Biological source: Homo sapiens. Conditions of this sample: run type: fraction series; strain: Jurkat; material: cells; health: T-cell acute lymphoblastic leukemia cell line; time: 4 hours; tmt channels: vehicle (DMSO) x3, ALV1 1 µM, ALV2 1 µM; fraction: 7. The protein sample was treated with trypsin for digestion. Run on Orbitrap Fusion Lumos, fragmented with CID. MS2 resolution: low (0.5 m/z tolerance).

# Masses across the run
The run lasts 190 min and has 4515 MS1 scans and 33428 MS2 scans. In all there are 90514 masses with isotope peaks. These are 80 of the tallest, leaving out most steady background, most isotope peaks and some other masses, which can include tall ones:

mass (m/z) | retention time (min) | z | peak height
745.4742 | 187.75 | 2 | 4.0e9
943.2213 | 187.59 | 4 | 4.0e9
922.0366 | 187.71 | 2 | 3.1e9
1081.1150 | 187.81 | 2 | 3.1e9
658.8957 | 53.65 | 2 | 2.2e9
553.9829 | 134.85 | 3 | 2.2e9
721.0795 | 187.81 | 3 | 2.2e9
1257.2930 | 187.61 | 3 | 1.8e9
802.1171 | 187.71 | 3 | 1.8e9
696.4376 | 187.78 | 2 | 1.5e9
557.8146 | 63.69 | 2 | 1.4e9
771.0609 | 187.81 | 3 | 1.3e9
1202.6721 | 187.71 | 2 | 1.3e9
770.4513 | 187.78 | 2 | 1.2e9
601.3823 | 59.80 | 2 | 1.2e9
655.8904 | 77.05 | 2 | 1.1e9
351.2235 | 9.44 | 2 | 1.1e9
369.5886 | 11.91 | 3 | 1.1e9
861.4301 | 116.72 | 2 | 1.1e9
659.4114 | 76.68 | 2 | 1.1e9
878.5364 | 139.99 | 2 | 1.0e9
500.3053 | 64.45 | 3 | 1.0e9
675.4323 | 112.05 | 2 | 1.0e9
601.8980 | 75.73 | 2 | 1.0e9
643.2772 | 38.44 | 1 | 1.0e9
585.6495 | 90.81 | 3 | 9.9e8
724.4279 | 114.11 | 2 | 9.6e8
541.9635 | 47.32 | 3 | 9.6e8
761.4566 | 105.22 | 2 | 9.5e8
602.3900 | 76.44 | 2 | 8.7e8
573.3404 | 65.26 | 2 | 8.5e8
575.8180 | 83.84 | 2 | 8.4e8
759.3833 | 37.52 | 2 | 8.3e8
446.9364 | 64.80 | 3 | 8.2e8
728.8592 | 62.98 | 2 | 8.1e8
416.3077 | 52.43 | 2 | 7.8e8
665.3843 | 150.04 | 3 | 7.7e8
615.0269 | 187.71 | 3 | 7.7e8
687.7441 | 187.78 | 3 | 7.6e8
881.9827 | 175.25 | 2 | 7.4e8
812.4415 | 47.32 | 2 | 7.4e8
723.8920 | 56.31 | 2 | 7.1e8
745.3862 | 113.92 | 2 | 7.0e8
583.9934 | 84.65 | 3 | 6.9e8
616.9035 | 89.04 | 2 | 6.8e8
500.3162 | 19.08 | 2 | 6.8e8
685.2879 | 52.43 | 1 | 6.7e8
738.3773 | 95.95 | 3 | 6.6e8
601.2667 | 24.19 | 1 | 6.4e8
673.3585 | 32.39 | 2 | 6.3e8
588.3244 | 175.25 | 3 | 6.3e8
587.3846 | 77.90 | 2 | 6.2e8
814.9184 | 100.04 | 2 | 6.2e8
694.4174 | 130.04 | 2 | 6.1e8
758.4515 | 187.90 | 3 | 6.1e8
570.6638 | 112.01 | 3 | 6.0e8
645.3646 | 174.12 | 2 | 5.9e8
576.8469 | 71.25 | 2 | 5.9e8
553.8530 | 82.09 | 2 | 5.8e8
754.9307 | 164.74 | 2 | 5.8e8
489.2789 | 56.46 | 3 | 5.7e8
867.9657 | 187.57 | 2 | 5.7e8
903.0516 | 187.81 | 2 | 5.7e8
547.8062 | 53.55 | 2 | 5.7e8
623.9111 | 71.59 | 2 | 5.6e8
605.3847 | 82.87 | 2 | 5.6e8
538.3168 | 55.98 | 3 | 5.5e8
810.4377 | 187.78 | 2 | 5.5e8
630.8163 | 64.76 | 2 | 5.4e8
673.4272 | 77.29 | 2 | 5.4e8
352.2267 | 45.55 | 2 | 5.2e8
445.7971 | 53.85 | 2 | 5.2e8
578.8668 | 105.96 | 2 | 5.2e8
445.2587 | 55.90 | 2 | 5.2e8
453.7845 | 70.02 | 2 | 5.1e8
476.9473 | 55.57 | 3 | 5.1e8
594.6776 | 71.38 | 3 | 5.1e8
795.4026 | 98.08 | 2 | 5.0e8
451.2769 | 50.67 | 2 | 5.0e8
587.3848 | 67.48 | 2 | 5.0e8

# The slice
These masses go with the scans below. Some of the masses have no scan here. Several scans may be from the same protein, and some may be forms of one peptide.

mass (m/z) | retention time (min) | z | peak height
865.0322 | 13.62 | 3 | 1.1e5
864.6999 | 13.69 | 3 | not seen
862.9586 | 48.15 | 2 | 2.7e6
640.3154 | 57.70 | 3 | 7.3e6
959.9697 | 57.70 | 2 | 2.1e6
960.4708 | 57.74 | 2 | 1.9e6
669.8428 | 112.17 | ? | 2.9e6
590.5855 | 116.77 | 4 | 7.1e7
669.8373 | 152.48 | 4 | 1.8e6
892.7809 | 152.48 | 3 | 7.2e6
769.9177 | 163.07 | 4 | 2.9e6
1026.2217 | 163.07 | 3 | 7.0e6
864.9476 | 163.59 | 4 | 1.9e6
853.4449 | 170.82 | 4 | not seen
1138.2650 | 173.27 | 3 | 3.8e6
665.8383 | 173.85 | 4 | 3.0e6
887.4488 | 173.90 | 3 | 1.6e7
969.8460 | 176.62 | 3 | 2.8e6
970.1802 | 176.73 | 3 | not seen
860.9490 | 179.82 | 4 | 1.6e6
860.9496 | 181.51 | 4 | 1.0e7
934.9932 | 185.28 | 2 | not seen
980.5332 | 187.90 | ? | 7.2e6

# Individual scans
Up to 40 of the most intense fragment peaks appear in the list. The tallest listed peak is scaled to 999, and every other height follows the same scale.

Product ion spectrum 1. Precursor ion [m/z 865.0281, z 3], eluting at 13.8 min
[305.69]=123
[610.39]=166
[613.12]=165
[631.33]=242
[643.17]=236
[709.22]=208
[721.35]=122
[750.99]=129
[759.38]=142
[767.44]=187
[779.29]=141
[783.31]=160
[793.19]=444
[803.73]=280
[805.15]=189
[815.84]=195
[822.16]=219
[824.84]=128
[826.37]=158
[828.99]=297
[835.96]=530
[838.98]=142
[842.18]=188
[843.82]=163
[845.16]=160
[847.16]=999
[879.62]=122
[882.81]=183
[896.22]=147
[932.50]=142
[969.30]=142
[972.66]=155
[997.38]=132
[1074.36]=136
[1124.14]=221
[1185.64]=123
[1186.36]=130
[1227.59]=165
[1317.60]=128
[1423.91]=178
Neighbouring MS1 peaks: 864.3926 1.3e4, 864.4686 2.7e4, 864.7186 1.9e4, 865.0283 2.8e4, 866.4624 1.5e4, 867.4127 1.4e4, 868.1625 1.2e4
Fragment matches: 631.33 [y7]; 759.38 [y9]; 610.39 [y14^2]; 847.16 [y19^2]; 1317.60 [b13]; 824.84 [b17^2]; 882.81 [b18^2]; 1124.14 [b25^2]; 815.84 [b17-H2O^2]
Peptide: [+229.1629]-AAGGGDAGDDDDAGGC[+57.0215]GDAGAGGAVN[+0.9840]GR (low)
Protein: B-cell lymphoma/leukemia 11B (BCL11B, Q9C0K0), if the peptide is right

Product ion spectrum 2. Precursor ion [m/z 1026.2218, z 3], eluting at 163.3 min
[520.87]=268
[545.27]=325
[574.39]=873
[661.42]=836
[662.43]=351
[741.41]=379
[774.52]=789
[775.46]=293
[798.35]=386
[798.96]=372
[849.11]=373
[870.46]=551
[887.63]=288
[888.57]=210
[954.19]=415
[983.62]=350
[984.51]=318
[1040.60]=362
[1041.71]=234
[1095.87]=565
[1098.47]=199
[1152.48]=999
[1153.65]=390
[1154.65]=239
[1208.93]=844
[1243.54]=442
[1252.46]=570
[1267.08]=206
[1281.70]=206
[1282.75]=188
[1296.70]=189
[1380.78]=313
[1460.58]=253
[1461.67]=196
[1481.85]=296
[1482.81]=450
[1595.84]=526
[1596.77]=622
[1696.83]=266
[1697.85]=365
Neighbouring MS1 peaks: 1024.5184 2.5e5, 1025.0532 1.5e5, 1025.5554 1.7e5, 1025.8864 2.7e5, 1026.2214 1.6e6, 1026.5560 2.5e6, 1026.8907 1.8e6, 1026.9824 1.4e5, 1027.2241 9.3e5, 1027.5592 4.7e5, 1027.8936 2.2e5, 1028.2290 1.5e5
Fragment matches: 574.39 [y3]; 661.42 [y4]; 774.52 [y5]; 887.63 [y6]; 1595.84 [y12]; 798.35 [y12^2]; 1696.83 [y13]; 849.11 [y13^2]; 1267.08 [y21^2]; 545.27 [b3]; 870.46 [b6]; 983.62 [b7]; 1040.60 [b8]; 520.87 [b8^2]; 1281.70 [b10]; 1380.78 [b11]; 1481.85 [b12]; 1095.87 [b18^2]; 1152.48 [b19^2]; 1208.93 [b20^2]; 1252.46 [b21^2]; 741.41 [b5 or b12^2]; 662.43 [y4 isotope]; 775.46 [y5 isotope]; 888.57 [y6 isotope]; 1041.71 [b8 isotope]; 1282.75 [b10 isotope]; 1596.77 [y12 isotope]
Peptide: [+229.1629]-VSEPVEIGIQVTPDEDDHLLSPTK[+229.1629] (high)
Protein: B-cell lymphoma/leukemia 11B (BCL11B, Q9C0K0)

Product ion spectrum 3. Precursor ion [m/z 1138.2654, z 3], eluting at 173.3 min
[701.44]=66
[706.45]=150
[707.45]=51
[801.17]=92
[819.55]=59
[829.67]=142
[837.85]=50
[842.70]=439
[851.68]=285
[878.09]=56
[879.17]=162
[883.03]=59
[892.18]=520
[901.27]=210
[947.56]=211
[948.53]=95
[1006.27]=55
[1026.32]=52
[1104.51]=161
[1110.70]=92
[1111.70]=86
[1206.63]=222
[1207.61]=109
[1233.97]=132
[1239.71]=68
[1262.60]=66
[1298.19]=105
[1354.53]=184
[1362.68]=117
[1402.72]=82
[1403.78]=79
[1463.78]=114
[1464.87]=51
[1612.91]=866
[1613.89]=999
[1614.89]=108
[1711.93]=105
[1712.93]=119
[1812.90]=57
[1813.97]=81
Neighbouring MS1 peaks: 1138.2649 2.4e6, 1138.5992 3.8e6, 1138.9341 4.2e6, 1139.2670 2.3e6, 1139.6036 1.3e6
Fragment matches: 706.45 [y6]; 819.55 [y7]; 1110.70 [y10]; 1239.71 [y11]; 1612.91 [y14]; 1711.93 [y15]; 1812.90 [y16]; 1026.32 [y18^2]; 1104.51 [y20^2]; 1233.97 [y23^2]; 701.44 [b5]; 947.56 [b7]; 1206.63 [b10]; 1362.68 [b12]; 1463.78 [b13]; 801.17 [b14^2]; 851.68 [b15^2]; 901.27 [b16^2]; 1006.27 [b18^2]; 1262.60 [b22^2]; 1354.53 [b24^2]; 842.70 [b15-H2O^2]; 892.18 [b16-H2O^2]; 1402.72 [y12 or b25^2]; 707.45 [y6 isotope]; 948.53 [b7 isotope]; 1207.61 [b10 isotope]; 1464.87 [b13 isotope]; 1613.89 [y14 isotope]; 1712.93 [y15 isotope]
Peptide: [+229.1629]-TTGIVMDSGDGVTHTVPIYEGYALPHAILR (fairly high)
Protein: Actin, cytoplasmic 1 (ACTB, P60709) (or a close relative)

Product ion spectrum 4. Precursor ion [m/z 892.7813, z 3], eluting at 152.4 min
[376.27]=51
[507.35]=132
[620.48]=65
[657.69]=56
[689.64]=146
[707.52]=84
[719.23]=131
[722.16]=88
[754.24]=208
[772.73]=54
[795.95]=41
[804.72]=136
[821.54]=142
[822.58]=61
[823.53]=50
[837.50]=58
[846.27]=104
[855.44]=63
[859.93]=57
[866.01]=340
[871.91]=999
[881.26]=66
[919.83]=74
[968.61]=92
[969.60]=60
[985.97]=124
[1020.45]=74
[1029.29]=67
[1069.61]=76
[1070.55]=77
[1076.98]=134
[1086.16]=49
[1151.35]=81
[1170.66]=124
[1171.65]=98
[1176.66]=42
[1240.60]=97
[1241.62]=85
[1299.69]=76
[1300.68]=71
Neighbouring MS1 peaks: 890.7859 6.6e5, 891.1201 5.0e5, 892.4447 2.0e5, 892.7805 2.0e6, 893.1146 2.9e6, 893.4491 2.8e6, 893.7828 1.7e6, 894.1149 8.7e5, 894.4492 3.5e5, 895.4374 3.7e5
Fragment matches: 376.27 [y1]; 507.35 [y2]; 620.48 [y3]; 707.52 [y4]; 821.54 [y5]; 968.61 [y6]; 1069.61 [y7]; 1170.66 [y8]; 1299.69 [y9]; 719.23 [y10^2]; 1070.55 [b7]; 1240.60 [b9]; 689.64 [b10^2]; 754.24 [b11^2]; 804.72 [b12^2]; 1029.29 [b16^2]; 1151.35 [b18^2]; 1076.98 [b17-NH3^2 or b17-H2O^2]; 822.58 [y5 isotope]; 969.60 [y6 isotope]; 1171.65 [y8 isotope]; 1241.62 [b9 isotope]; 1300.68 [y9 isotope]
Peptide: [+229.1629]-FLGM[+15.9949]ESC[+57.0215]GIHETTFNSIMK[+229.1629] (high)
Protein: Actin, cytoplasmic 1 (ACTB, P60709) (or a close relative)

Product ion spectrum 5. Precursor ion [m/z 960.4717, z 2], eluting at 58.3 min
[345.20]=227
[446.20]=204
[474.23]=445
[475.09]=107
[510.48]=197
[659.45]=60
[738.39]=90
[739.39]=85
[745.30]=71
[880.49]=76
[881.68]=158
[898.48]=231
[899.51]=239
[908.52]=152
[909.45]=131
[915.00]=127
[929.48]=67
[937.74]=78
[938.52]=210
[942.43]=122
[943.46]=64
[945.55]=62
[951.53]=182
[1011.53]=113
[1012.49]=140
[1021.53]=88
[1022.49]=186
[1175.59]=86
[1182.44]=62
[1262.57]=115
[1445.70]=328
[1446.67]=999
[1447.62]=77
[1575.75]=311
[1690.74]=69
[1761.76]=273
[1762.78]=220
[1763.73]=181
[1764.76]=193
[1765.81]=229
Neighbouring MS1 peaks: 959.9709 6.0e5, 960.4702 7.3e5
Fragment matches: 738.39 [y4]; 898.48 [y5]; 1011.53 [y6]; 1445.70 [y10]; 345.20 [b1]; 474.23 [b2]; 745.30 [b5]; 908.52 [b6]; 1021.53 [b7]; 446.20 [a2]; 475.09 [b2 isotope]
Peptide: [+229.1629]-DEPSSYIC[+57.0215]TTC[+57.0215]K[+229.1629] picked at isotope +1 (high)
Protein: B-cell lymphoma/leukemia 11B (BCL11B, Q9C0K0)

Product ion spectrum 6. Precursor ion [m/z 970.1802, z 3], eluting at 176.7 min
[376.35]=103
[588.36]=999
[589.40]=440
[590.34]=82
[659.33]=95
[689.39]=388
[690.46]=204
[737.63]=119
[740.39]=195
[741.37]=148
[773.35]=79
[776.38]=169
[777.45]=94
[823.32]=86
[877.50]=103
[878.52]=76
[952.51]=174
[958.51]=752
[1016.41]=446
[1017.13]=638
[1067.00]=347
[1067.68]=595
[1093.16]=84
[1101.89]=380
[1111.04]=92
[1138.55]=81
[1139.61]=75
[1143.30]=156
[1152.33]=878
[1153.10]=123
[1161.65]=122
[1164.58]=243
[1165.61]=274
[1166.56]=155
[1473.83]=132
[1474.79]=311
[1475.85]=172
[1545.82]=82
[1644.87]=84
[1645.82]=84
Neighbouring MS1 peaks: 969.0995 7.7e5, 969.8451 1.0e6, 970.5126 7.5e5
Fragment matches: 376.35 [y1]; 689.39 [y4]; 776.38 [y5]; 877.50 [y6]; 1164.58 [b9]; 1473.83 [b12]; 737.63 [b12^2]; 773.35 [b13^2]; 1016.41 [b17^2]; 1067.00 [b18^2]; 958.51 [y7-H2O]; 588.36 [y3 or b4]; 690.46 [y4 isotope]; 777.45 [y5 isotope]
Peptide: [+229.1629]-AISSSSC[+57.0215]ELPLVAVC[+57.0215]QVTSTPDK[+229.1629] picked at isotope +1 (fairly high)
Protein: Deaminated glutathione amidase (NIT1, Q86X76)

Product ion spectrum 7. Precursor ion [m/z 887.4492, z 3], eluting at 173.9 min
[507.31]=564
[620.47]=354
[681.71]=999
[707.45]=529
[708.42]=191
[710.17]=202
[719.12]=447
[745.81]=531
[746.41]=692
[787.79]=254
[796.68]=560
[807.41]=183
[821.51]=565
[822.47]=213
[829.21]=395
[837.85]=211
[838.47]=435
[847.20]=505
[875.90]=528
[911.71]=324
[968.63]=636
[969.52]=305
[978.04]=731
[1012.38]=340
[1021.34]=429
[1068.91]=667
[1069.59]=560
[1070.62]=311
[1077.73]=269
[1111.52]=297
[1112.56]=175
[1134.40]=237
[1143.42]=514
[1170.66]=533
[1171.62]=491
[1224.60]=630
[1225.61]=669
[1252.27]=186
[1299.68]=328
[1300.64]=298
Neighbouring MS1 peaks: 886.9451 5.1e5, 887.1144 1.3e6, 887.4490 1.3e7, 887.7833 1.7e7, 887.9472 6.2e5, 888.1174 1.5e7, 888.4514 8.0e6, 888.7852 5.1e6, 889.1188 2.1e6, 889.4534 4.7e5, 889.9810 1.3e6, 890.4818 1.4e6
Relative to scan 4, the neutral mass is about 16.00 Da lighter. Recurring here: that scan's y3, y4, y5, y6, y7, y8, y9 and y10^2. Shifted by that mass, divided by the ion's charge: scan 4's b9 to 1224.60, b10^2 to 681.71, b11^2 to 745.81, b12^2 to 796.68, b16^2 to 1021.34.
Fragment matches: 507.31 [y2]; 620.47 [y3]; 707.45 [y4]; 821.51 [y5]; 968.63 [y6]; 1069.59 [y7]; 1170.66 [y8]; 1299.68 [y9]; 719.12 [y10^2]; 807.41 [b5]; 1111.52 [b8]; 1224.60 [b9]; 681.71 [b10^2]; 745.81 [b11^2]; 796.68 [b12^2]; 847.20 [b13^2]; 1021.34 [b16^2]; 1077.73 [b17^2]; 1143.42 [b18^2]; 710.17 [y10-H2O^2]; 837.85 [b13-H2O^2]; 787.79 [b12-H2O^2 or b12-NH3^2]; 708.42 [y4 isotope]; 822.47 [y5 isotope]; 969.52 [y6 isotope]; 1070.62 [y7 isotope]; 1112.56 [b8 isotope]; 1171.62 [y8 isotope]; 1300.64 [y9 isotope]
Peptide: [+229.1629]-FLGMESC[+57.0215]GIHETTFNSIMK[+229.1629] (high)
Protein: Actin, cytoplasmic 1 (ACTB, P60709) (or a close relative)

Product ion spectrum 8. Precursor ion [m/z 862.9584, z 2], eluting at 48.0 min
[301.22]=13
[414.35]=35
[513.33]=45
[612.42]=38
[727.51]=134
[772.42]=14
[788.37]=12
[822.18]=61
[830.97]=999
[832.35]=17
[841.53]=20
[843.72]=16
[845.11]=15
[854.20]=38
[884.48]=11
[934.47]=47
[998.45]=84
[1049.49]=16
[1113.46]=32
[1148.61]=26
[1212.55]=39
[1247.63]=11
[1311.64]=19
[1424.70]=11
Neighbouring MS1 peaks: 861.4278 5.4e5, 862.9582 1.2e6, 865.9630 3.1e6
Fragment matches: 998.45 [y7]; 1113.46 [y8]; 1212.55 [y9]; 1311.64 [y10]; 1424.70 [y11]; 301.22 [b1]; 414.35 [b2]; 513.33 [b3]; 612.42 [b4]; 727.51 [b5]; 841.53 [b6]; 854.20 [precursor-H2O^2]
Peptide: [+229.1629]-ALVVDNGSGM[+15.9949]C[+57.0215]K[+229.1629] (high)
Protein: Actin, cytoplasmic 1 (ACTB, P60709) (or a close relative)

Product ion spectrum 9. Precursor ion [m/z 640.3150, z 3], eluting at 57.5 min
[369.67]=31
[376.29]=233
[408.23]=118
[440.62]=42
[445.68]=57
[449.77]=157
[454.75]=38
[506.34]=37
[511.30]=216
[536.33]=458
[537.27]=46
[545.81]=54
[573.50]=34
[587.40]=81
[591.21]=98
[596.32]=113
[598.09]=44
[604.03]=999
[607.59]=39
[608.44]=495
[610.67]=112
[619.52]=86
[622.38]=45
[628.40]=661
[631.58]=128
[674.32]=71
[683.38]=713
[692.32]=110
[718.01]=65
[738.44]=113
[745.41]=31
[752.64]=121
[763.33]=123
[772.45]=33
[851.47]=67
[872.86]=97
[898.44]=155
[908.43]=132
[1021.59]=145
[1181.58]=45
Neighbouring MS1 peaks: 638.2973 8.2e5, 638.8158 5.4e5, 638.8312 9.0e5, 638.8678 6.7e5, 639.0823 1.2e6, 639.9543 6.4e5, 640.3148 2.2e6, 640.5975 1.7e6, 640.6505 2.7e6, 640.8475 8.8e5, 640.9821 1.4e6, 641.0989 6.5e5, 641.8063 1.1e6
Fragment matches: 376.29 [y1]; 536.33 [y2]; 738.44 [y4]; 369.67 [y4^2]; 898.44 [y5]; 449.77 [y5^2]; 506.34 [y6^2]; 631.58 [y8^2]; 745.41 [b5]; 908.43 [b6]; 454.75 [b6^2]; 1021.59 [b7]; 511.30 [b7^2]; 1181.58 [b8]; 591.21 [b8^2]; 692.32 [b10^2]; 772.45 [b11^2]; 622.38 [y8-H2O^2]; 445.68 [b6-H2O^2]; 683.38 [b10-H2O^2]; 763.33 [b11-H2O^2]; 537.27 [y2 isotope]
Peptide: [+229.1629]-DEPSSYIC[+57.0215]TTC[+57.0215]K[+229.1629] (high)
Protein: B-cell lymphoma/leukemia 11B (BCL11B, Q9C0K0)

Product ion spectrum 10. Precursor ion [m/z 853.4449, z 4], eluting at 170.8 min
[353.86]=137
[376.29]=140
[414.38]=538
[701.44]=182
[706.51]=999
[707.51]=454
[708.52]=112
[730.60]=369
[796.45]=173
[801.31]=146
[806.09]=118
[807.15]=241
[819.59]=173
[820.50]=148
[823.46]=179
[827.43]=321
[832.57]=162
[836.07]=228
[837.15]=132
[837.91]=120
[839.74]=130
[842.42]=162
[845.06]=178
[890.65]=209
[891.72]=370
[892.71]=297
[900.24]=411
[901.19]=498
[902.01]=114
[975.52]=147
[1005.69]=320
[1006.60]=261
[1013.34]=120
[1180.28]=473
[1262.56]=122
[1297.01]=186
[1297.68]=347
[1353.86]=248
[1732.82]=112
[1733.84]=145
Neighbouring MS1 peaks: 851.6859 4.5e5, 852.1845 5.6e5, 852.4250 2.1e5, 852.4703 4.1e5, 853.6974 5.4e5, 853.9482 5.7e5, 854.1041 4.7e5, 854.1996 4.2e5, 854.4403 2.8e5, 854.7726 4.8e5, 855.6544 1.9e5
Fragment matches: 706.51 [y6]; 353.86 [y6^2]; 819.59 [y7]; 890.65 [y8]; 807.15 [y14^2]; 975.52 [y17^2]; 730.60 [y20^3]; 701.44 [b5]; 900.24 [b16^2]; 1297.01 [b23^2]; 414.38 [b2-H2O]; 707.51 [y6 isotope]
Peptide: [+229.1629]-TTGIVM[+15.9949]DSGDGVT[-18.0106]HTVPIYEGYALPHAILR (very low) / [+229.1629]-TTGIVM[+15.9949]D[-18.0106]SGDGVTHTVPIYEGYALPHAILR (very low) / [+229.1629]-TTGIVM[+15.9949]DSGD[-18.0106]GVTHTVPIYEGYALPHAILR (very low) / [+229.1629]-TTGIVM[+15.9949]DS[-18.0106]GDGVTHTVPIYEGYALPHAILR (very low)
Protein: Actin, cytoplasmic 1 (ACTB, P60709) (or a close relative), if the peptide is right

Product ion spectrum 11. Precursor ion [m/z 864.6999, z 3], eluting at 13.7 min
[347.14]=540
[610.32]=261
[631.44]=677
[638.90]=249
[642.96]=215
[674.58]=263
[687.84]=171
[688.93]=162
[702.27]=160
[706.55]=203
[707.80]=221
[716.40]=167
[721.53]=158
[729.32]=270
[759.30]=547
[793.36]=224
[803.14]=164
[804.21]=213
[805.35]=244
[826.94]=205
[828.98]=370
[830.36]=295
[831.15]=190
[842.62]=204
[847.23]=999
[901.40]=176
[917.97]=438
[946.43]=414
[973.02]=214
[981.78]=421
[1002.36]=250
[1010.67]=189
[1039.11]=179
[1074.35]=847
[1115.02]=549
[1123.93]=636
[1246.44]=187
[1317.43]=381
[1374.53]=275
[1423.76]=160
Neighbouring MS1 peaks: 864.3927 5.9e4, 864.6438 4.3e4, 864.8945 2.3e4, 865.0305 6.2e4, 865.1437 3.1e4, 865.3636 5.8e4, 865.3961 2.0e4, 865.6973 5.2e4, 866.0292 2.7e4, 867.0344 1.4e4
Fragment matches: 729.32 [b7]; 901.40 [b9]; 1246.44 [b12]; 1317.43 [b13]; 1374.53 [b14]; 687.84 [b14^2]; 716.40 [b15^2]; 917.97 [b19^2]; 946.43 [b20^2]; 981.78 [b21^2]; 1010.67 [b22^2]; 1039.11 [b23^2]; 1074.35 [b24^2]; 1123.93 [b25^2]; 973.02 [b21-H2O^2]; 1115.02 [b25-H2O^2]
Peptide: [+229.1629]-AAGGGDAGDDDDAGGC[+57.0215]GDAGAGGAVNGR (low)
Protein: B-cell lymphoma/leukemia 11B (BCL11B, Q9C0K0), if the peptide is right

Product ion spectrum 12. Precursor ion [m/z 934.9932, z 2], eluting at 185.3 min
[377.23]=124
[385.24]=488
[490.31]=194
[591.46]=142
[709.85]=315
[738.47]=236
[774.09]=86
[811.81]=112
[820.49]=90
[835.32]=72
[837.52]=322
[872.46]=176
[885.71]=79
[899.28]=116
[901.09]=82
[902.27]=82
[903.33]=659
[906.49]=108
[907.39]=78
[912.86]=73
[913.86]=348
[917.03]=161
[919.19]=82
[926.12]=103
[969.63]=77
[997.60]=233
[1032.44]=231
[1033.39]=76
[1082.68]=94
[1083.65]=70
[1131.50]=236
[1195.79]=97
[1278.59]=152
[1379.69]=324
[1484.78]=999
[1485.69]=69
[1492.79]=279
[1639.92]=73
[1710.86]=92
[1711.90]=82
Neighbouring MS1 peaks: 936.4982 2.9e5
Fragment matches: 385.24 [y3]; 872.46 [y8]; 1032.44 [y9]; 1131.50 [y10]; 1278.59 [y11]; 1379.69 [y12]; 1492.79 [y13]; 377.23 [b1]; 490.31 [b2]; 591.46 [b3]; 738.47 [b4]; 837.52 [b5]; 997.60 [b6]; 1195.79 [b8]; 1484.78 [b11]; 820.49 [b5-NH3]; 969.63 [a6]; 926.12 [precursor-H2O^2]; 1033.39 [y9 isotope]; 1485.69 [b11 isotope]
Peptide: [+229.1629]-FITFVC[+57.0215]PTSSDPLR (high)
Protein: Cap-specific mRNA (nucleoside-2'-O-)-methyltransferase 2 (CMTR2, Q8IYT2)

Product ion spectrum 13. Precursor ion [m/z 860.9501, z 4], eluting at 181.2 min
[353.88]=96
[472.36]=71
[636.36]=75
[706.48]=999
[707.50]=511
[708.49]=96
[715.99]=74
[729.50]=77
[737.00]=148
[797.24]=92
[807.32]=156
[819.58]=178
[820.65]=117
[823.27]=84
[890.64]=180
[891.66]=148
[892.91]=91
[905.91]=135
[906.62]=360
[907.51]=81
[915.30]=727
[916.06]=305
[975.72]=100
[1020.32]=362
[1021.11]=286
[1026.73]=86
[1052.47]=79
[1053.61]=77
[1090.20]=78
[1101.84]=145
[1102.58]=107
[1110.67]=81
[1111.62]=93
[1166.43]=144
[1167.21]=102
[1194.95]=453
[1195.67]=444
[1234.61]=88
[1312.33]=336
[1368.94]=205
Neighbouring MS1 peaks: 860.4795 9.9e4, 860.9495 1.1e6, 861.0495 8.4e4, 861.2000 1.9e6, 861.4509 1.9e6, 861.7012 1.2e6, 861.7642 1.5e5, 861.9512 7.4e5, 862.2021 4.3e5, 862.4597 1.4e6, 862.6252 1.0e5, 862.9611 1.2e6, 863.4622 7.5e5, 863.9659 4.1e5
Fragment matches: 472.36 [y4]; 706.48 [y6]; 353.88 [y6^2]; 819.58 [y7]; 890.64 [y8]; 1110.67 [y10]; 807.32 [y14^2]; 729.50 [b5]; 1234.61 [b10]; 915.30 [b16^2]; 1020.32 [b18^2]; 1101.84 [b19^2]; 1166.43 [b20^2]; 1194.95 [b21^2]; 905.91 [b16-H2O^2]; 707.50 [y6 isotope]; 820.65 [y7 isotope]
Peptide: [+229.1629]-T[+27.9949]TGIVMDSGDGVTHTVPIYEGYALPHAILR (very low) / [+229.1629]-TT[+27.9949]GIVMDSGDGVTHTVPIYEGYALPHAILR (very low)
Protein: Actin, cytoplasmic 1 (ACTB, P60709) (or a close relative), if the peptide is right

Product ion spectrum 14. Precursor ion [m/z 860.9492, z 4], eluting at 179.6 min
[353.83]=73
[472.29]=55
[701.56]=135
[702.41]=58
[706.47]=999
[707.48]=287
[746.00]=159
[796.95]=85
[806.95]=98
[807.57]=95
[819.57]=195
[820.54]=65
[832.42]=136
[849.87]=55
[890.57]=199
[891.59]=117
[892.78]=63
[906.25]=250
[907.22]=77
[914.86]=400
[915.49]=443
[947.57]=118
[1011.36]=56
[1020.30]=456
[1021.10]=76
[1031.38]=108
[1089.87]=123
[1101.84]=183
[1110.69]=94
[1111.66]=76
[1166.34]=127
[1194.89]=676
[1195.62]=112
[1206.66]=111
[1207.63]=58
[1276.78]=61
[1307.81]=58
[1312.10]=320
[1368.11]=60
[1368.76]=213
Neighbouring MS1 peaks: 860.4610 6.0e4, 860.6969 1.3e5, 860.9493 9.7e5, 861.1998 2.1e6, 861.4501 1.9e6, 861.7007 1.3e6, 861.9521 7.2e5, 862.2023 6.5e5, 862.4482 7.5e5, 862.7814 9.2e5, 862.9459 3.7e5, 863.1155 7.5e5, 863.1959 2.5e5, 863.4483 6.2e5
Against scan 3, this peptide measures about 27.99 Da heavier. Recurring here: that scan's b5, b7, b10, y6, y7 and y10. Moved by the same mass, divided by the ion's charge: that scan's b18^2 to 1020.30, b24^2 to 1368.11.
Fragment matches: 472.29 [y4]; 706.47 [y6]; 353.83 [y6^2]; 819.57 [y7]; 890.57 [y8]; 1110.69 [y10]; 806.95 [y14^2]; 746.00 [y20^3]; 701.56 [b5]; 947.57 [b7]; 1206.66 [b10]; 1020.30 [b18^2]; 1101.84 [b19^2]; 1166.34 [b20^2]; 1194.89 [b21^2]; 1312.10 [b23^2]; 1368.11 [b24^2]; 832.42 [y23^3 or b6]; 1089.87 [y19^2 or b29^3]; 702.41 [b5 isotope]; 707.48 [y6 isotope]; 820.54 [y7 isotope]; 891.59 [y8 isotope]; 1111.66 [y10 isotope]; 1207.63 [b10 isotope]
Peptide: [+229.1629]-TTGIVMDSGDGVT[+27.9949]HTVPIYEGYALPHAILR (low) / [+229.1629]-TTGIVMDS[+27.9949]GDGVTHTVPIYEGYALPHAILR (very low) / [+229.1629]-TTGIVMDSGDGVTHT[+27.9949]VPIYEGYALPHAILR (very low)
Protein: Actin, cytoplasmic 1 (ACTB, P60709) (or a close relative)

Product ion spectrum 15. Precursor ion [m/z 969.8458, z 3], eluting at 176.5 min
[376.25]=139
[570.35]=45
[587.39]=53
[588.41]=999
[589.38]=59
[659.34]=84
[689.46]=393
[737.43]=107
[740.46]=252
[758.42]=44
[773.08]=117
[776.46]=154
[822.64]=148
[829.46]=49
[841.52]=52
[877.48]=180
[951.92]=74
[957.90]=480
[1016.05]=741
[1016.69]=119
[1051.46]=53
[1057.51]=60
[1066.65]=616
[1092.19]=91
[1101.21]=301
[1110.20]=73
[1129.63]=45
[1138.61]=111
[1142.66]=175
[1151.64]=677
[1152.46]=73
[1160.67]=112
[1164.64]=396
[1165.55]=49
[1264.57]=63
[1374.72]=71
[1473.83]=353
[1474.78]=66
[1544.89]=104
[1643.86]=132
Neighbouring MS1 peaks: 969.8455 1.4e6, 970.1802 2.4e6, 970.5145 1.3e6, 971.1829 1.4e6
Fragment matches: 376.25 [y1]; 689.46 [y4]; 776.46 [y5]; 877.48 [y6]; 1264.57 [y9]; 1051.46 [b8]; 1164.64 [b9]; 1374.72 [b11]; 1473.83 [b12]; 737.43 [b12^2]; 1544.89 [b13]; 773.08 [b13^2]; 1643.86 [b14]; 822.64 [b14^2]; 1016.05 [b17^2]; 1066.65 [b18^2]; 1110.20 [b19^2]; 1057.51 [b18-H2O^2]; 1101.21 [b19-H2O^2]; 588.41 [y3 or b4]; 1151.64 [b20-H2O^2 or y19-H2O^2]; 1160.67 [y19^2 or b20^2]; 1165.55 [b9 isotope]; 1474.78 [b12 isotope]
Peptide: [+229.1629]-AISSSSC[+57.0215]ELPLVAVC[+57.0215]QVTSTPDK[+229.1629] (high)
Protein: Deaminated glutathione amidase (NIT1, Q86X76)

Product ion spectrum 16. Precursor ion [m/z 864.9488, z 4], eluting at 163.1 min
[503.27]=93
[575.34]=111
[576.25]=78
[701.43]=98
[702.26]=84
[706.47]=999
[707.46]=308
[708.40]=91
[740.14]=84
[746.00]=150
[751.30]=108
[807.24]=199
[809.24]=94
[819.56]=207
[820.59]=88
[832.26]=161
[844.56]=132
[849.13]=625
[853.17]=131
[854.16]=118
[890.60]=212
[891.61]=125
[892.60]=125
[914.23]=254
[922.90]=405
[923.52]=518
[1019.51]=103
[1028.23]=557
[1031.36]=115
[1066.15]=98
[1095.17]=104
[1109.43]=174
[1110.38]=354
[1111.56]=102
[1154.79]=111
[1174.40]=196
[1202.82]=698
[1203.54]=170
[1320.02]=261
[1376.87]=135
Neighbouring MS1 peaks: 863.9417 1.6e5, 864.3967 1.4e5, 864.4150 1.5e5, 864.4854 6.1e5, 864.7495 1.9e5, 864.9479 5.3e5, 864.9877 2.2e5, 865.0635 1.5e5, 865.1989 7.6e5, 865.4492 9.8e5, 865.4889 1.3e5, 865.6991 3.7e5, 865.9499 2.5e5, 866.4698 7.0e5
Fragment matches: 706.47 [y6]; 819.56 [y7]; 890.60 [y8]; 1110.38 [y10]; 807.24 [y14^2]; 746.00 [y20^3]; 832.26 [y23^3]; 701.43 [b5]; 809.24 [b14^2]; 922.90 [b16^2]; 1028.23 [b18^2]; 1174.40 [b20^2]; 1202.82 [b21^2]; 1320.02 [b23^2]; 1095.17 [b29^3]; 707.46 [y6 isotope]; 820.59 [y7 isotope]; 891.61 [y8 isotope]; 1111.56 [y10 isotope]
Peptide: [+229.1629]-TTGIVM[+15.9949]DSGDGVTHT[+27.9949]VPIYEGYALPHAILR (very low) / [+229.1629]-TTGIVM[+15.9949]DS[+27.9949]GDGVTHTVPIYEGYALPHAILR (very low) / [+229.1629]-TTGIVM[+15.9949]DSGDGVT[+27.9949]HTVPIYEGYALPHAILR (very low)
Protein: Actin, cytoplasmic 1 (ACTB, P60709) (or a close relative), if the peptide is right

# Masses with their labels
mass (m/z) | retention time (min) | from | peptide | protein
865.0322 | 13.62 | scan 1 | [+229.1629]-AAGGGDAGDDDDAGGC[+57.0215]GDAGAGGAVN[+0.9840]GR (uncertain) | BCL11B, if the peptide is right
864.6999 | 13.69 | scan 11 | [+229.1629]-AAGGGDAGDDDDAGGC[+57.0215]GDAGAGGAVNGR (uncertain) | BCL11B, if the peptide is right
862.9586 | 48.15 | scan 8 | [+229.1629]-ALVVDNGSGM[+15.9949]C[+57.0215]K[+229.1629] | ACTB (or a close relative)
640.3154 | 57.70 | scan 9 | [+229.1629]-DEPSSYIC[+57.0215]TTC[+57.0215]K[+229.1629] | BCL11B
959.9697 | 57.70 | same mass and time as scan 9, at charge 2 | [+229.1629]-DEPSSYIC[+57.0215]TTC[+57.0215]K[+229.1629] | BCL11B
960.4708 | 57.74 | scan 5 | [+229.1629]-DEPSSYIC[+57.0215]TTC[+57.0215]K[+229.1629] picked at isotope +1 | BCL11B
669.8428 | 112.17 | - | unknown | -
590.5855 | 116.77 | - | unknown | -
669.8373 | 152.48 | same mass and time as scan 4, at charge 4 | [+229.1629]-FLGM[+15.9949]ESC[+57.0215]GIHETTFNSIMK[+229.1629] | ACTB (or a close relative)
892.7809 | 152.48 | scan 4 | [+229.1629]-FLGM[+15.9949]ESC[+57.0215]GIHETTFNSIMK[+229.1629] | ACTB (or a close relative)
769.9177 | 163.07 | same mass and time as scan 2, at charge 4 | [+229.1629]-VSEPVEIGIQVTPDEDDHLLSPTK[+229.1629] | BCL11B
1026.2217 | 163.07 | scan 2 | [+229.1629]-VSEPVEIGIQVTPDEDDHLLSPTK[+229.1629] | BCL11B
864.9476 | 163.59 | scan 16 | [+229.1629]-TTGIVM[+15.9949]DSGDGVTHT[+27.9949]VPIYEGYALPHAILR (only a guess) | ACTB (or a close relative), if the peptide is right
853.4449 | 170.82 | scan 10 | [+229.1629]-TTGIVM[+15.9949]DSGDGVT[-18.0106]HTVPIYEGYALPHAILR (only a guess) | ACTB (or a close relative), if the peptide is right
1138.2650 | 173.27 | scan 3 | [+229.1629]-TTGIVMDSGDGVTHTVPIYEGYALPHAILR | ACTB (or a close relative)
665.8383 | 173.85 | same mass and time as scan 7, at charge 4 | [+229.1629]-FLGMESC[+57.0215]GIHETTFNSIMK[+229.1629] | ACTB (or a close relative)
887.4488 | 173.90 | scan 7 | [+229.1629]-FLGMESC[+57.0215]GIHETTFNSIMK[+229.1629] | ACTB (or a close relative)
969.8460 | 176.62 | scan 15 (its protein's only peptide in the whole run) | [+229.1629]-AISSSSC[+57.0215]ELPLVAVC[+57.0215]QVTSTPDK[+229.1629] | NIT1 (rests on one peptide)
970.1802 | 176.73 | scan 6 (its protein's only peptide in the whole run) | [+229.1629]-AISSSSC[+57.0215]ELPLVAVC[+57.0215]QVTSTPDK[+229.1629] picked at isotope +1 | NIT1 (rests on one peptide)
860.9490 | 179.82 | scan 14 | [+229.1629]-TTGIVMDSGDGVT[+27.9949]HTVPIYEGYALPHAILR (site uncertain) | ACTB (or a close relative)
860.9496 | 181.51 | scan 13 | [+229.1629]-T[+27.9949]TGIVMDSGDGVTHTVPIYEGYALPHAILR (only a guess) | ACTB (or a close relative), if the peptide is right
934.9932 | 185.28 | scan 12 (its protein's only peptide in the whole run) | [+229.1629]-FITFVC[+57.0215]PTSSDPLR | CMTR2 (rests on one peptide)
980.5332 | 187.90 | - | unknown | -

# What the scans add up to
- Scans 2, 5 and 9: 2 peptides of B-cell lymphoma/leukemia 11B (BCL11B, Q9C0K0). These scans cover residues 109-132 and 216-227 of its 894 residues. Scans 1 and 11 may belong here too.
- Scans 3, 4, 7, 8 and 14: 3 peptides of Actin, cytoplasmic 1 (ACTB, P60709). These scans cover residues 7-18, 148-177 and 266-284 of its 375 residues. Each could also come from a close relative. Scans 10, 13 and 16 may belong here too.